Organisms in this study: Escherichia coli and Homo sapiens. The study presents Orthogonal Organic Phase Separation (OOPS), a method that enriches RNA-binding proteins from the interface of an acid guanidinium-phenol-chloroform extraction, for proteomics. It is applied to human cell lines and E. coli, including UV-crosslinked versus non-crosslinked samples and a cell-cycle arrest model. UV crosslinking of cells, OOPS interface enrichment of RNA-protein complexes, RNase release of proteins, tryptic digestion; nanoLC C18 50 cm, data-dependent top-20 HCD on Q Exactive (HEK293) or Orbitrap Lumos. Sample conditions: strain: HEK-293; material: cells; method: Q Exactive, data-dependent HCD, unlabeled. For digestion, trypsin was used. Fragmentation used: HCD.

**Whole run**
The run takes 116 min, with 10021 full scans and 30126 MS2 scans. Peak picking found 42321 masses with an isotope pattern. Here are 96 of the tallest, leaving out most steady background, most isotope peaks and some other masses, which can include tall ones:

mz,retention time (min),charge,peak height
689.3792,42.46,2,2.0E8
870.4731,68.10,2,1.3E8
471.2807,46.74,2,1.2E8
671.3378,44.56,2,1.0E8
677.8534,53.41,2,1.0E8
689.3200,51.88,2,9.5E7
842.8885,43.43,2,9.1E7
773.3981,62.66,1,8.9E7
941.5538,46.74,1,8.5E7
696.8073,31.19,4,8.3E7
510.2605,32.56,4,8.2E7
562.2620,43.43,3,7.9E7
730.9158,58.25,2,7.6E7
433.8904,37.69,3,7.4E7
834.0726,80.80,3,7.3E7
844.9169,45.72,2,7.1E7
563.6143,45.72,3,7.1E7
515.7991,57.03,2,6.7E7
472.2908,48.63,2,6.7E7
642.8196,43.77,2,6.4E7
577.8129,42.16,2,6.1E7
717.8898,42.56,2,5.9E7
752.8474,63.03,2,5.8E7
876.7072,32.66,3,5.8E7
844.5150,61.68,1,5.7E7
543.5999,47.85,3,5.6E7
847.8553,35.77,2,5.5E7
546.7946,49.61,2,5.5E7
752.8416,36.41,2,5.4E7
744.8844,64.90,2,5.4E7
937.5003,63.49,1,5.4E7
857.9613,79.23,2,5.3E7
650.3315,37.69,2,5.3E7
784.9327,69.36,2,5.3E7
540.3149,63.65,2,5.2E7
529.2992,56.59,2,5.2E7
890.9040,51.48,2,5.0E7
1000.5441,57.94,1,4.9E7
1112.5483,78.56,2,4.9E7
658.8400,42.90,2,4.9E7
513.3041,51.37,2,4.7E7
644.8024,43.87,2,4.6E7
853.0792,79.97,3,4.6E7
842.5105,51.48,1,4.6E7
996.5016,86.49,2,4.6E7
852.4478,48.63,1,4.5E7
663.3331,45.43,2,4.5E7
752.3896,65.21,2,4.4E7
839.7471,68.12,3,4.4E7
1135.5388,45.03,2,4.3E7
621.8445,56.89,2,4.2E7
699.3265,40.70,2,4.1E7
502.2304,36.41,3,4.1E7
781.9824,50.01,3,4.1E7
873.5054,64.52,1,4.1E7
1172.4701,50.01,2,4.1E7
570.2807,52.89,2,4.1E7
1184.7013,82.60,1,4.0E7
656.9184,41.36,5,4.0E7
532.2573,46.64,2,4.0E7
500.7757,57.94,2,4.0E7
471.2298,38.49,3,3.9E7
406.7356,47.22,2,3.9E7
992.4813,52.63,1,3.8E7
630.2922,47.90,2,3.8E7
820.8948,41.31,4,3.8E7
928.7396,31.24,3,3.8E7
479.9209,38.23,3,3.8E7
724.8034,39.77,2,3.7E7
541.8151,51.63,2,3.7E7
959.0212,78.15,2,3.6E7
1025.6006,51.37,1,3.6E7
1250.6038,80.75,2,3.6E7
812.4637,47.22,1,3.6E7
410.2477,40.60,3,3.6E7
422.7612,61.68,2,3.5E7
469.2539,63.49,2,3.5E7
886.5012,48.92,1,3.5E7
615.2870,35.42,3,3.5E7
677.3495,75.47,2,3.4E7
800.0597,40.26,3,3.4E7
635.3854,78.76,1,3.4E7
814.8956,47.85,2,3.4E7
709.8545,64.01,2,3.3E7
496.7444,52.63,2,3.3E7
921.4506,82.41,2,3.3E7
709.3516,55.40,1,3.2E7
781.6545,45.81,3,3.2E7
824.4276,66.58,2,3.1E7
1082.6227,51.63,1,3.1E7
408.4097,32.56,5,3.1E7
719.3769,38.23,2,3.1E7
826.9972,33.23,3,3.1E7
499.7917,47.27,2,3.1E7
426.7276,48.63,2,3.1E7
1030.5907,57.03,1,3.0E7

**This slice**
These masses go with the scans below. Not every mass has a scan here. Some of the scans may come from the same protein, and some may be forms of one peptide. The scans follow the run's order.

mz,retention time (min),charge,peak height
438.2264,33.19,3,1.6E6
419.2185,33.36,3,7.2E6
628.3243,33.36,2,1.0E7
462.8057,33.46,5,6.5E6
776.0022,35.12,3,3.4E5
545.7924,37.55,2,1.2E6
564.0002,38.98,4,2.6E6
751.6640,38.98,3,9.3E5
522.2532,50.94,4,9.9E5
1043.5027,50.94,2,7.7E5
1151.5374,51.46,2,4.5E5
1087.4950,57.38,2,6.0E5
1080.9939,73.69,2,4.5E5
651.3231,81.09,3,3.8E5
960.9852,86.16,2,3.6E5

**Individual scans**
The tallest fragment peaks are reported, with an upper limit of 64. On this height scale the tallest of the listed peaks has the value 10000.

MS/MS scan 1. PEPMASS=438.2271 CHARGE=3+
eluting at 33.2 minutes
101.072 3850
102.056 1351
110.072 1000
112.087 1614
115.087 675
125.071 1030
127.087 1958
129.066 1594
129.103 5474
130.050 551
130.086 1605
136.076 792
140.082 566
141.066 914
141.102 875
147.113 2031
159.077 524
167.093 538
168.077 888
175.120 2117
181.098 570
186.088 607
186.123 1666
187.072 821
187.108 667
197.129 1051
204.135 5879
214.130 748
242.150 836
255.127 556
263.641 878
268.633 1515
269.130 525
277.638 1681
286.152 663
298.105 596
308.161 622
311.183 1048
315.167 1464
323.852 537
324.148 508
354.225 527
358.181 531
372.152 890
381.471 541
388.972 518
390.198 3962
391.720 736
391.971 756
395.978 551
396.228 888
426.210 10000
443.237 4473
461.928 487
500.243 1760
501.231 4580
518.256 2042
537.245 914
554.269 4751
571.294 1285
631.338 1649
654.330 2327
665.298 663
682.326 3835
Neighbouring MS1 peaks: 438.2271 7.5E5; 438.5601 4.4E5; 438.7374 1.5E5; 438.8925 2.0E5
Top hit: (+57.02)-RPDQQLQGEGK
ID confidence: 0.90
Protein: SERPINE1 mRNA-binding protein 1 (SERBP1, Q8NC51, Homo sapiens)
Interpreted peaks:
| m/z | ion |
|---|---|
| 147.113 | y1+ |
| 204.135 | y2+ |
| 167.093 | y3++ |
| 390.198 | y4+ |
| 518.256 | y5+ |
| 631.338 | y6+ |
| 214.130 | b1+ |
| 311.183 | b2+ |
| 426.210 | b3+ |
| 554.269 | b4+ |
| 277.638 | b4++ |
| 682.326 | b5+ |
| 129.103 | y1-H2O+ |
| 130.086 | y1-NH3+ |
| 186.123 | y2-H2O+ |
| 187.108 | y2-NH3+ |
| 315.167 | y3-H2O+ |
| 500.243 | y5-H2O+ |
| 501.231 | y5-NH3+ |
| 537.245 | b4-NH3+ |
| 268.633 | b4-H2O++ |
| 665.298 | b5-NH3+ |
| 654.330 | a5+ |
| 159.077 | GE-CO internal |
| 186.088 | QG internal |
| 187.072 | GE internal |
| 242.150 | QL internal |
| 372.152 | DQQ internal |
| 101.072 | immonium Q |
| 102.056 | immonium E |
| 112.087 | immonium R-NH3 |

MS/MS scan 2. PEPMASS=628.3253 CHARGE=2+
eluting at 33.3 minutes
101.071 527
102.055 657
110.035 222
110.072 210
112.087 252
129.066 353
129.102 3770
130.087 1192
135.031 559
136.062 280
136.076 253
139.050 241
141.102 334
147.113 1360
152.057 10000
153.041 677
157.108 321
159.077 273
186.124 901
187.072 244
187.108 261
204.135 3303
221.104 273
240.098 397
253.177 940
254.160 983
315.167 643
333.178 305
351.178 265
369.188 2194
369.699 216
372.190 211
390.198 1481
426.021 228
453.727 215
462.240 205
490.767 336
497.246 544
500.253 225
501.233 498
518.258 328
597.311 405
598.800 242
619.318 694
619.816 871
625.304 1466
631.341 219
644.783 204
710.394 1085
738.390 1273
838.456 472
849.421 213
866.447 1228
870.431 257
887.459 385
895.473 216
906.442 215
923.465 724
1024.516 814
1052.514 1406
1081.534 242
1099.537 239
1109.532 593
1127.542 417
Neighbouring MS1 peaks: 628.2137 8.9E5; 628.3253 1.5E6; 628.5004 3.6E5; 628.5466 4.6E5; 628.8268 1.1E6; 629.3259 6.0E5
Relative to scan 1, the neutral mass is about 57.02 Da lighter. Shared peaks include scan 1's y1+, y2+, y4+, y5+ and y6+. Moved by the same mass: that scan's b2+ to 254.160, b3+ to 369.188, b4+ to 497.246, b5+ to 625.304.
Top hit: RPDQQLQGEGK
ID confidence: 0.99
Protein: SERPINE1 mRNA-binding protein 1 (SERBP1, Q8NC51, Homo sapiens)
Interpreted peaks:
| m/z | ion |
|---|---|
| 147.113 | y1+ |
| 204.135 | y2+ |
| 333.178 | y3+ |
| 390.198 | y4+ |
| 518.258 | y5+ |
| 631.341 | y6+ |
| 887.459 | y8+ |
| 1099.537 | y10+ |
| 254.160 | b2+ |
| 369.188 | b3+ |
| 497.246 | b4+ |
| 625.304 | b5+ |
| 738.390 | b6+ |
| 369.699 | b6++ |
| 866.447 | b7+ |
| 923.465 | b8+ |
| 462.240 | b8++ |
| 1052.514 | b9+ |
| 1109.532 | b10+ |
| 129.102 | y1-H2O+ |
| 130.087 | y1-NH3+ |
| 186.124 | y2-H2O+ |
| 187.108 | y2-NH3+ |
| 315.167 | y3-H2O+ |
| 372.190 | y4-H2O+ |
| 501.233 | y5-NH3+ |
| 870.431 | y8-NH3+ |
| 1081.534 | y10-H2O+ |
| 351.178 | b3-H2O+ |
| 849.421 | b7-NH3+ |
| 906.442 | b8-NH3+ |
| 453.727 | b8-NH3++ |
| 597.311 | a5+ |
| 710.394 | a6+ |
| 838.456 | a7+ |
| 895.473 | a8+ |
| 1024.516 | a9+ |
| 619.318 | precursor-H2O++ |
| 619.816 | precursor-NH3++ |
| 159.077 | GE-CO internal |
| 187.072 | GE internal |
| 101.071 | immonium Q |
| 102.055 | immonium E |
| 112.087 | immonium R-NH3 |

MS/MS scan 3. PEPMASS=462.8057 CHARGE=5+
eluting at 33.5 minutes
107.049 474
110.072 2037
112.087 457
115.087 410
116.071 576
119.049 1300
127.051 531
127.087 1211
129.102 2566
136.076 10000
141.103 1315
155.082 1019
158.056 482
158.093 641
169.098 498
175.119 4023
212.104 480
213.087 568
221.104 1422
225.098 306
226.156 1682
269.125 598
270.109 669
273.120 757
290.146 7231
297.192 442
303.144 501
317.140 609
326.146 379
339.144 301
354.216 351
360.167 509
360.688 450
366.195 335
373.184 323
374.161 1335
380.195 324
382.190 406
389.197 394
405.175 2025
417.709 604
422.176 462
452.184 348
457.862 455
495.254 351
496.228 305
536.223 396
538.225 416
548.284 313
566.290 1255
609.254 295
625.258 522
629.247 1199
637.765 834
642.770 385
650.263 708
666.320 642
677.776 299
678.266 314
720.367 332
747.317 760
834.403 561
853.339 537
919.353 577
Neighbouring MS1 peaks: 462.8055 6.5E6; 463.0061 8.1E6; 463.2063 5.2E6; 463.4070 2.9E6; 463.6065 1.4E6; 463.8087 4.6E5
Top hit: APKPDGPGGGPGGSH(+57.02)MGGNYGDDR
ID confidence: 0.25
Not ruled out: APKPDGPGGGPGGSHM(+57.02)GGNYGDDR (prob. 0.15); something else (prob. 0.60)
Positional isomers that this scan does not fully resolve.
Protein: RNA-binding protein FUS (FUS, P35637, Homo sapiens), if the peptide is right
Interpreted peaks (top candidate):
| m/z | ion |
|---|---|
| 175.119 | y1+ |
| 290.146 | y2+ |
| 405.175 | y3+ |
| 625.258 | y5+ |
| 853.339 | y8+ |
| 169.098 | b2+ |
| 297.192 | b3+ |
| 566.290 | b6+ |
| 720.367 | b8+ |
| 360.688 | b8++ |
| 389.197 | b9++ |
| 834.403 | b10+ |
| 417.709 | b10++ |
| 158.093 | y1-NH3+ |
| 273.120 | y2-NH3+ |
| 548.284 | b6-H2O+ |
| 380.195 | b9-H2O++ |
| 141.103 | a2+ |
| 127.087 | GP-CO internal |
| 155.082 | GP internal |
| 212.104 | GPG internal |
| 213.087 | PD internal |
| 226.156 | PK internal |
| 269.125 | GPGG internal |
| 270.109 | PDG internal |
| 339.144 | GSH(+57.02) internal |
| 495.254 | PKPDG internal |
| 110.072 | immonium H |
| 112.087 | immonium R-NH3 |
| 136.076 | immonium Y |

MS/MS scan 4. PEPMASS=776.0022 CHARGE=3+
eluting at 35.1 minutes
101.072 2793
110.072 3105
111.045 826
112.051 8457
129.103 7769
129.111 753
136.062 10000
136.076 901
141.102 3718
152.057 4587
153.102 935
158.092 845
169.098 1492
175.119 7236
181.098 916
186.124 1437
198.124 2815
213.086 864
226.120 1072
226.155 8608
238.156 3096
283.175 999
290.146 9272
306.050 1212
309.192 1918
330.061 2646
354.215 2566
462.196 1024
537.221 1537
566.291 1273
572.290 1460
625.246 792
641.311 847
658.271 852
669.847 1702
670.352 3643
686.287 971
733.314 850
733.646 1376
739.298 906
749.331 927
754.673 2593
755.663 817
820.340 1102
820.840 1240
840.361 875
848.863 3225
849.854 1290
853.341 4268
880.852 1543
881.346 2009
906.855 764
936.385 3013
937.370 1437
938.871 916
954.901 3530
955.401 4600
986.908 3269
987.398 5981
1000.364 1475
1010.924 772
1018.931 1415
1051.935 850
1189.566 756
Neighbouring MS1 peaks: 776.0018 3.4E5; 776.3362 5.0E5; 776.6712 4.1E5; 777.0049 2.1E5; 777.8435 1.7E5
Top hit: (+57.02)-APKPDGPGGGPGGSHM(+15.99)GGNYGDDR
ID confidence: 0.30
Not ruled out: APK(+57.02)PDGPGGGPGGSHM(+15.99)GGNYGDDR (prob. 0.10); something else (prob. 0.60)
Positional isomers that this scan does not fully resolve.
Protein: RNA-binding protein FUS (FUS, P35637, Homo sapiens), if the peptide is right
Interpreted peaks (top candidate):
| m/z | ion |
|---|---|
| 175.119 | y1+ |
| 290.146 | y2+ |
| 462.196 | y4+ |
| 625.246 | y5+ |
| 739.298 | y6+ |
| 853.341 | y8+ |
| 1000.364 | y9+ |
| 880.852 | y19++ |
| 986.908 | y21++ |
| 658.271 | y21+++ |
| 733.314 | y23+++ |
| 226.120 | b2+ |
| 354.215 | b3+ |
| 566.291 | b5+ |
| 1189.566 | b14+ |
| 1018.931 | b22++ |
| 158.092 | y1-NH3+ |
| 936.385 | y9-CH4SO+ |
| 954.901 | y21-CH4SO++ |
| 169.098 | b3-NH3++ |
| 101.072 | a1+ |
| 198.124 | a2+ |
| 754.673 | precursor-CH4SO+++ |
| 110.072 | immonium H |
| 136.076 | immonium Y |
| 733.646 | y23+++ isotope |
| 881.346 | y19++ isotope |
| 955.401 | y21-CH4SO++ isotope |

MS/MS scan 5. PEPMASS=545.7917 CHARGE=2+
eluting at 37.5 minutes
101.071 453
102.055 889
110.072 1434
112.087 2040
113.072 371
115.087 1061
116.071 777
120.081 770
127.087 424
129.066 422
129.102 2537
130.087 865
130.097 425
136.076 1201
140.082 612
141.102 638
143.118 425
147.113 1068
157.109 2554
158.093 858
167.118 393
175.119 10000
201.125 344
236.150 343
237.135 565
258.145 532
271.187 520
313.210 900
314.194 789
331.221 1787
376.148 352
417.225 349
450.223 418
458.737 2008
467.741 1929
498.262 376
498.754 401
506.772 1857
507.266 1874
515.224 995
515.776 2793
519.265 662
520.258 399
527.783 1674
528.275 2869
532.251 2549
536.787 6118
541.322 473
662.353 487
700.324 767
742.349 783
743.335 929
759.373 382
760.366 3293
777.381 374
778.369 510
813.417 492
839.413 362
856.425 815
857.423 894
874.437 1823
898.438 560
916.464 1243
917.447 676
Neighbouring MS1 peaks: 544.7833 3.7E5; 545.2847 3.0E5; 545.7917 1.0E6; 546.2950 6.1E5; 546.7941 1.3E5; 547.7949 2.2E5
Top hit: RPYDLDRR
ID confidence: 0.99
Protein: Scaffold attachment factor B1 (SAFB, Q15424, Homo sapiens) (or a close relative)
Interpreted peaks:
| m/z | ion |
|---|---|
| 175.119 | y1+ |
| 331.221 | y2+ |
| 467.741 | y7++ |
| 417.225 | b3+ |
| 532.251 | b4+ |
| 760.366 | b6+ |
| 916.464 | b7+ |
| 458.737 | b7++ |
| 157.109 | y1-H2O+ |
| 158.093 | y1-NH3+ |
| 313.210 | y2-H2O+ |
| 314.194 | y2-NH3+ |
| 541.322 | y4-H2O+ |
| 917.447 | y7-NH3+ |
| 236.150 | b2-H2O+ |
| 237.135 | b2-NH3+ |
| 515.224 | b4-NH3+ |
| 742.349 | b6-H2O+ |
| 743.335 | b6-NH3+ |
| 450.223 | b7-NH3++ |
| 536.787 | precursor-H2O++ |
| 376.148 | PYD internal |
| 112.087 | immonium R-NH3 |
| 136.076 | immonium Y |

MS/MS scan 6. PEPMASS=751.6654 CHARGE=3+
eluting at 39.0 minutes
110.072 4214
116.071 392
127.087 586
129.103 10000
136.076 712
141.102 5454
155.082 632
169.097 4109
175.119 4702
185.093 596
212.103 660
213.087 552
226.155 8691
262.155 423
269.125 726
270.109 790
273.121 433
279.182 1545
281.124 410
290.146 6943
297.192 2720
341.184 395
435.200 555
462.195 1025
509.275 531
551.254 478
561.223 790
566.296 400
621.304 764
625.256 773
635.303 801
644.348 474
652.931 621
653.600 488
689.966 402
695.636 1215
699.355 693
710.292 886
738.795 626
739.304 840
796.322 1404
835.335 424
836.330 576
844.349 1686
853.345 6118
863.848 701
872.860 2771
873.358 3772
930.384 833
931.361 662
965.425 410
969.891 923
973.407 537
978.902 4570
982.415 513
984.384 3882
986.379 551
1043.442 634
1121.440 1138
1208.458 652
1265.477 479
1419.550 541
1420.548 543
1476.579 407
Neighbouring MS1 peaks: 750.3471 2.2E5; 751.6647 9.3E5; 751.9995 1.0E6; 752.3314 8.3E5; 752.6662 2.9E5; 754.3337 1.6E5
Top hit: APKPDGPGGGPGGSHMGGNYGDDR
ID confidence: 0.99
Protein: RNA-binding protein FUS (FUS, P35637, Homo sapiens)
Interpreted peaks:
| m/z | ion |
|---|---|
| 175.119 | y1+ |
| 290.146 | y2+ |
| 462.195 | y4+ |
| 625.256 | y5+ |
| 739.304 | y6+ |
| 796.322 | y7+ |
| 853.345 | y8+ |
| 984.384 | y9+ |
| 1121.440 | y10+ |
| 561.223 | y10++ |
| 1208.458 | y11+ |
| 1265.477 | y12+ |
| 1419.550 | y14+ |
| 710.292 | y14++ |
| 1476.579 | y15+ |
| 738.795 | y15++ |
| 844.349 | y18++ |
| 872.860 | y19++ |
| 930.384 | y20++ |
| 978.902 | y21++ |
| 652.931 | y21+++ |
| 695.636 | y22+++ |
| 169.097 | b2+ |
| 297.192 | b3+ |
| 509.275 | b5+ |
| 566.296 | b6+ |
| 635.303 | b15++ |
| 982.415 | b22++ |
| 273.121 | y2-NH3+ |
| 835.335 | y8-H2O+ |
| 836.330 | y8-NH3+ |
| 863.848 | y19-H2O++ |
| 969.891 | y21-H2O++ |
| 279.182 | b3-H2O+ |
| 973.407 | b22-H2O++ |
| 141.102 | a2+ |
| 127.087 | GP-CO internal |
| 155.082 | GP internal |
| 185.093 | PD-CO internal |
| 212.103 | GPG internal |
| 213.087 | PD internal |
| 226.155 | PK internal |
| 269.125 | GPGG internal |
| 270.109 | PDG internal |
| 341.184 | KPD internal |
| 110.072 | immonium H |
| 136.076 | immonium Y |
| 873.358 | y19++ isotope |
| 1420.548 | y14+ isotope |

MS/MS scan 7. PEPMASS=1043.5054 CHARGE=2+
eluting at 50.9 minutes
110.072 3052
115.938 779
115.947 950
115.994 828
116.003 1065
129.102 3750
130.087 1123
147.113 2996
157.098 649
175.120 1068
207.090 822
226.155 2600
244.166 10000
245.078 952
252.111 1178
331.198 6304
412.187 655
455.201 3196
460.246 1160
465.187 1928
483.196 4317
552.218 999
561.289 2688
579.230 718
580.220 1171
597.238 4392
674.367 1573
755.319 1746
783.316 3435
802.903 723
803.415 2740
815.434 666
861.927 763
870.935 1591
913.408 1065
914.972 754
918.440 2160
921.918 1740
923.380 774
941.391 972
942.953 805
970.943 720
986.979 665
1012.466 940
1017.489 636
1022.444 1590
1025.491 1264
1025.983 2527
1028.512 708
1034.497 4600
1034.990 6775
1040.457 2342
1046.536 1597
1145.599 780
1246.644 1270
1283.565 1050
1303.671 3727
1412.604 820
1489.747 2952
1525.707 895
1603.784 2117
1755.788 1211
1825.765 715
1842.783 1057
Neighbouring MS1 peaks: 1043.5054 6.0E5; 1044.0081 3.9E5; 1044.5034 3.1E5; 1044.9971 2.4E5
Top hit: GGSGSHNWGTVKDELTESPK
ID confidence: 0.90
Protein: SERPINE1 mRNA-binding protein 1 (SERBP1, Q8NC51, Homo sapiens)
Interpreted peaks:
| m/z | ion |
|---|---|
| 147.113 | y1+ |
| 244.166 | y2+ |
| 331.198 | y3+ |
| 460.246 | y4+ |
| 561.289 | y5+ |
| 674.367 | y6+ |
| 803.415 | y7+ |
| 918.440 | y8+ |
| 1046.536 | y9+ |
| 1145.599 | y10+ |
| 1246.644 | y11+ |
| 1303.671 | y12+ |
| 1489.747 | y13+ |
| 1603.784 | y14+ |
| 870.935 | y15++ |
| 942.953 | y17++ |
| 483.196 | b6+ |
| 597.238 | b7+ |
| 783.316 | b8+ |
| 941.391 | b10+ |
| 1040.457 | b11+ |
| 1283.565 | b13+ |
| 1412.604 | b14+ |
| 1525.707 | b15+ |
| 1755.788 | b17+ |
| 921.918 | b18++ |
| 129.102 | y1-H2O+ |
| 130.087 | y1-NH3+ |
| 226.155 | y2-H2O+ |
| 1028.512 | y9-H2O+ |
| 861.927 | y15-H2O++ |
| 465.187 | b6-H2O+ |
| 579.230 | b7-H2O+ |
| 580.220 | b7-NH3+ |
| 923.380 | b10-H2O+ |
| 1022.444 | b11-H2O+ |
| 913.408 | b18-NH3++ |
| 455.201 | a6+ |
| 755.319 | a8+ |
| 1012.466 | a11+ |
| 1034.497 | precursor-H2O++ |
| 1034.990 | precursor-NH3++ |
| 245.078 | DE internal |
| 252.111 | HN internal |
| 110.072 | immonium H |

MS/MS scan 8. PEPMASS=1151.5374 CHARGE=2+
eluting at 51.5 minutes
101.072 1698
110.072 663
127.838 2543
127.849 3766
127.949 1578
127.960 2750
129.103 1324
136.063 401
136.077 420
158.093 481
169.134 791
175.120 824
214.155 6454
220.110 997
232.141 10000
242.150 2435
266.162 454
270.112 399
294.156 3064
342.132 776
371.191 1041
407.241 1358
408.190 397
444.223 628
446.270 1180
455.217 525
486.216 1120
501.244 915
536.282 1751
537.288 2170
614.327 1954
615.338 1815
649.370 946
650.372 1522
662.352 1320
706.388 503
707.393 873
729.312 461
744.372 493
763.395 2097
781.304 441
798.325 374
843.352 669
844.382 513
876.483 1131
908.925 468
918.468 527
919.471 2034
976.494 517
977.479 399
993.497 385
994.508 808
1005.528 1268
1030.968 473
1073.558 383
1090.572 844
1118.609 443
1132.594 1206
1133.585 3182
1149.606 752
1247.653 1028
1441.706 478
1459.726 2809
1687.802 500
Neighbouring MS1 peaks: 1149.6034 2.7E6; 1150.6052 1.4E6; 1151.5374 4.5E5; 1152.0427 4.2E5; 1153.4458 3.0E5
Top hit: (+57.02)-AIEDEGGNPDEIEITSEGNKK
ID confidence: 0.70
Not ruled out: something else (prob. 0.30)
Protein: Scaffold attachment factor B1 (SAFB, Q15424, Homo sapiens), if the peptide is right
Interpreted peaks:
| m/z | ion |
|---|---|
| 446.270 | y4+ |
| 662.352 | y6+ |
| 763.395 | y7+ |
| 876.483 | y8+ |
| 1005.528 | y9+ |
| 1118.609 | y10+ |
| 1247.653 | y11+ |
| 1459.726 | y13+ |
| 1687.802 | y16+ |
| 908.925 | y17++ |
| 1030.968 | y19++ |
| 242.150 | b2+ |
| 371.191 | b3+ |
| 486.216 | b4+ |
| 729.312 | b7+ |
| 843.352 | b8+ |
| 129.103 | y1-H2O+ |
| 1441.706 | y13-H2O+ |
| 101.072 | a1+ |
| 214.155 | a2+ |
| 342.132 | PDE internal |
| 455.217 | PDEI internal |

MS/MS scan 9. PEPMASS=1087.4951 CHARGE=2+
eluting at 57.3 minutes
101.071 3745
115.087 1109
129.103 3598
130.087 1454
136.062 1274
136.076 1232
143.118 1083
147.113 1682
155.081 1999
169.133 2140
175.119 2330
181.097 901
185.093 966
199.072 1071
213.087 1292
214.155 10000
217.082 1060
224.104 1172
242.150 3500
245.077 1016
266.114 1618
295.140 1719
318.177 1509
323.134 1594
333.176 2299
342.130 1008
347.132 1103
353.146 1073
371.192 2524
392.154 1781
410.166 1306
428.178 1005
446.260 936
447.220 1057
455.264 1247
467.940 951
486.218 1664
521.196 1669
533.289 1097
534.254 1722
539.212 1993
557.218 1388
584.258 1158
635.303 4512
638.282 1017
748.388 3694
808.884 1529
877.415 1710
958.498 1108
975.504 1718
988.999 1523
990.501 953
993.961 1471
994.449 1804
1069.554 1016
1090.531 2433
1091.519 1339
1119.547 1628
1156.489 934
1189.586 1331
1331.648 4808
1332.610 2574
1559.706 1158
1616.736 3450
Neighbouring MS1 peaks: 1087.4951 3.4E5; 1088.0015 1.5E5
Top hit: (+57.02)-AIEDEGGNPDEIEITSEGNK
ID confidence: 0.70
Not ruled out: something else (prob. 0.30)
Protein: Scaffold attachment factor B1 (SAFB, Q15424, Homo sapiens), if the peptide is right
Interpreted peaks:
| m/z | ion |
|---|---|
| 147.113 | y1+ |
| 318.177 | y3+ |
| 447.220 | y4+ |
| 534.254 | y5+ |
| 635.303 | y6+ |
| 748.388 | y7+ |
| 877.415 | y8+ |
| 990.501 | y9+ |
| 1119.547 | y10+ |
| 1331.648 | y12+ |
| 1559.706 | y15+ |
| 242.150 | b2+ |
| 371.192 | b3+ |
| 486.218 | b4+ |
| 129.103 | y1-H2O+ |
| 130.087 | y1-NH3+ |
| 101.071 | a1+ |
| 214.155 | a2+ |
| 185.093 | PD-CO internal |
| 199.072 | SE-H2O internal |
| 213.087 | PD internal |
| 217.082 | SE internal |
| 245.077 | ED internal |
| 342.130 | PDE internal |
| 584.258 | PDEIE internal |

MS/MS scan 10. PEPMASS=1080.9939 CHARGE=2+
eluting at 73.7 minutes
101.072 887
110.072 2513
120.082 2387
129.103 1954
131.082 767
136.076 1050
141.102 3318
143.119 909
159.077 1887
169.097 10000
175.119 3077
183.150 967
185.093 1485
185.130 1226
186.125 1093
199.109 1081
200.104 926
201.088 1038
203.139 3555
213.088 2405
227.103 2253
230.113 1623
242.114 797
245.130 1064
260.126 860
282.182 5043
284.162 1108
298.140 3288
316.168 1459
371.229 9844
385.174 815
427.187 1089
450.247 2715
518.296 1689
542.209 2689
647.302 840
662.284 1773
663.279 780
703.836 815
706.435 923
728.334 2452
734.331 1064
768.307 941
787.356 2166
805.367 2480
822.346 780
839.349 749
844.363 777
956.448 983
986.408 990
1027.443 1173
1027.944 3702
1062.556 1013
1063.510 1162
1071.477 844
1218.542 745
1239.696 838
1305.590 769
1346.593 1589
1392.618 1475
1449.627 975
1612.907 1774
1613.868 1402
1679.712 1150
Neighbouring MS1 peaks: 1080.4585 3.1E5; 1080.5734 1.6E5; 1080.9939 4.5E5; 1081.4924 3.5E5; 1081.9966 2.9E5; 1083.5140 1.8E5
Top hit: (+57.02)-TDKSSASAPDVDDPEAFPALA
ID confidence: 0.35
Not ruled out: something else (prob. 0.65)
Protein: SERPINE1 mRNA-binding protein 1 (SERBP1, Q8NC51, Homo sapiens), if the peptide is right
Interpreted peaks:
| m/z | ion |
|---|---|
| 203.139 | y2+ |
| 371.229 | y4+ |
| 518.296 | y5+ |
| 159.077 | b1+ |
| 647.302 | b6+ |
| 734.331 | b7+ |
| 805.367 | b8+ |
| 1346.593 | b13+ |
| 822.346 | b16++ |
| 185.130 | y2-H2O+ |
| 385.174 | b3-NH3+ |
| 787.356 | b8-H2O+ |
| 1027.944 | b20-NH3++ |
| 131.082 | a1+ |
| 230.113 | ASA internal |
| 282.182 | PAL internal |
| 298.140 | PEA internal |
| 316.168 | AFP internal |
| 542.209 | PDVDD internal |
| 120.082 | immonium F |

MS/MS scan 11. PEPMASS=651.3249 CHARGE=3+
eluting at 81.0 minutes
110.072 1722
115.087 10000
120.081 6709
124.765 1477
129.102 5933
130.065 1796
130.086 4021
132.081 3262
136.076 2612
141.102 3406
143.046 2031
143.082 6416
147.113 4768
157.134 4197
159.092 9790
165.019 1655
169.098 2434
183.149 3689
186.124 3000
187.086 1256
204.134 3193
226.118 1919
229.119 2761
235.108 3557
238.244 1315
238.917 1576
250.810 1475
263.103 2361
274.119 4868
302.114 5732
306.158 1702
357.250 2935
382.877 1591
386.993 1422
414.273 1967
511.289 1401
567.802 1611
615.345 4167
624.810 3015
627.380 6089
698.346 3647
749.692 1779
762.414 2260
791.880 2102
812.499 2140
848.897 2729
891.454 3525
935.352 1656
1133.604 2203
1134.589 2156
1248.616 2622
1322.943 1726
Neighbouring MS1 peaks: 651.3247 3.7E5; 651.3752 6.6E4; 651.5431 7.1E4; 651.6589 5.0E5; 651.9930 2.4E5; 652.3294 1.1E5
Top hit: AAIDWFDGK(+57.02)EFSGNPIK
ID confidence: 0.65
Not ruled out: AAIDWFD(+57.02)GKEFSGNPIK (prob. 0.05); something else (prob. 0.30)
Positional isomers that this scan does not fully resolve.
Protein: RNA-binding protein FUS (FUS, P35637, Homo sapiens), if the peptide is right
Interpreted peaks (top candidate):
| m/z | ion |
|---|---|
| 147.113 | y1+ |
| 357.250 | y3+ |
| 615.345 | y6+ |
| 762.414 | y7+ |
| 891.454 | y8+ |
| 1133.604 | y10+ |
| 1248.616 | y11+ |
| 624.810 | y11++ |
| 698.346 | y12++ |
| 848.897 | y14++ |
| 143.082 | b2+ |
| 129.102 | y1-H2O+ |
| 130.086 | y1-NH3+ |
| 511.289 | y5-NH3+ |
| 115.087 | a2+ |
| 229.119 | ID internal |
| 235.108 | FS internal |
| 263.103 | FD internal |
| 274.119 | DW-CO internal |
| 302.114 | DW internal |
| 120.081 | immonium F |
| 159.092 | immonium W |

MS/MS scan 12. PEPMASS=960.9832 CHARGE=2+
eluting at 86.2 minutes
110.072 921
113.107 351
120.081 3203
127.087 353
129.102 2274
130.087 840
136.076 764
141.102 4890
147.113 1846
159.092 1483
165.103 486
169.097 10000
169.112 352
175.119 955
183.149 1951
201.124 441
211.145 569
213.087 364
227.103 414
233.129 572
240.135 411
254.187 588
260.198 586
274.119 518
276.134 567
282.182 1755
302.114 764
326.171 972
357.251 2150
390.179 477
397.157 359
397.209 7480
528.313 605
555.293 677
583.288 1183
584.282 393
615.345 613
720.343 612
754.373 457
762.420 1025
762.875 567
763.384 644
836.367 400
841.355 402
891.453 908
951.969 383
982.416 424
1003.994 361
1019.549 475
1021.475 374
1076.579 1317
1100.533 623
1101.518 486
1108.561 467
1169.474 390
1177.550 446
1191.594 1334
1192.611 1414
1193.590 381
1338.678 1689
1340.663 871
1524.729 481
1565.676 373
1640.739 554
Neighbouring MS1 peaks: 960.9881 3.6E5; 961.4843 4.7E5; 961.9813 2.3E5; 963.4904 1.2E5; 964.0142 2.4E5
Top hit: (+26.02)-AAIDWFDGKEFSGNPIK
ID confidence: 0.90
Protein: RNA-binding protein FUS (FUS, P35637, Homo sapiens)
Interpreted peaks:
| m/z | ion |
|---|---|
| 147.113 | y1+ |
| 260.198 | y2+ |
| 357.251 | y3+ |
| 528.313 | y5+ |
| 615.345 | y6+ |
| 762.420 | y7+ |
| 891.453 | y8+ |
| 1019.549 | y9+ |
| 1076.579 | y10+ |
| 1191.594 | y11+ |
| 1338.678 | y12+ |
| 1524.729 | y13+ |
| 762.875 | y13++ |
| 169.097 | b2+ |
| 282.182 | b3+ |
| 397.209 | b4+ |
| 583.288 | b5+ |
| 129.102 | y1-H2O+ |
| 130.087 | y1-NH3+ |
| 754.373 | y13-NH3++ |
| 141.102 | a2+ |
| 254.187 | a3+ |
| 555.293 | a5+ |
| 951.969 | precursor-H2O++ |
| 183.149 | PI-CO internal |
| 211.145 | PI internal |
| 274.119 | DW-CO internal |
| 302.114 | DW internal |
| 120.081 | immonium F |
| 159.092 | immonium W |

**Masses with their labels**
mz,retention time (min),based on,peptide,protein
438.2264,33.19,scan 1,(+57.02)-RPDQQLQGEGK,SERBP1
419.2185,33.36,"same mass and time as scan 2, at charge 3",RPDQQLQGEGK,SERBP1
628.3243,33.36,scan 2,RPDQQLQGEGK,SERBP1
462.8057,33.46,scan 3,APKPDGPGGGPGGSH(+57.02)MGGNYGDDR (only a guess),"FUS, if the peptide is right"
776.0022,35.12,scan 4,(+57.02)-APKPDGPGGGPGGSHM(+15.99)GGNYGDDR (only a guess),"FUS, if the peptide is right"
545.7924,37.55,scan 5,RPYDLDRR,SAFB (or a close relative)
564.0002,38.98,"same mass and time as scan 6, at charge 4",APKPDGPGGGPGGSHMGGNYGDDR,FUS
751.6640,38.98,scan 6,APKPDGPGGGPGGSHMGGNYGDDR,FUS
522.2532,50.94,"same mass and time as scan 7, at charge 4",GGSGSHNWGTVKDELTESPK,SERBP1
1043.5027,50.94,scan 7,GGSGSHNWGTVKDELTESPK,SERBP1
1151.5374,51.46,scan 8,(+57.02)-AIEDEGGNPDEIEITSEGNKK (uncertain),"SAFB, if the peptide is right"
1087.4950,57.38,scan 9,(+57.02)-AIEDEGGNPDEIEITSEGNK (uncertain),"SAFB, if the peptide is right"
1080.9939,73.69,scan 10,(+57.02)-TDKSSASAPDVDDPEAFPALA (only a guess),"SERBP1, if the peptide is right"
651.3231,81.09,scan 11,AAIDWFDGK(+57.02)EFSGNPIK (uncertain),"FUS, if the peptide is right"
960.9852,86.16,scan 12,(+26.02)-AAIDWFDGKEFSGNPIK,FUS

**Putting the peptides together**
- Scans 1, 2 and 7: 2 peptides of SERPINE1 mRNA-binding protein 1 (SERBP1, Q8NC51, Homo sapiens). These scans cover residues 112-122 and 217-236 of its 408 residues. Scan 10 may belong here too.
- Scans 6 and 12: 2 peptides of RNA-binding protein FUS (FUS, P35637, Homo sapiens). These scans cover residues 349-365 and 449-472 of its 526 residues. Scans 3, 4 and 11 may belong here too.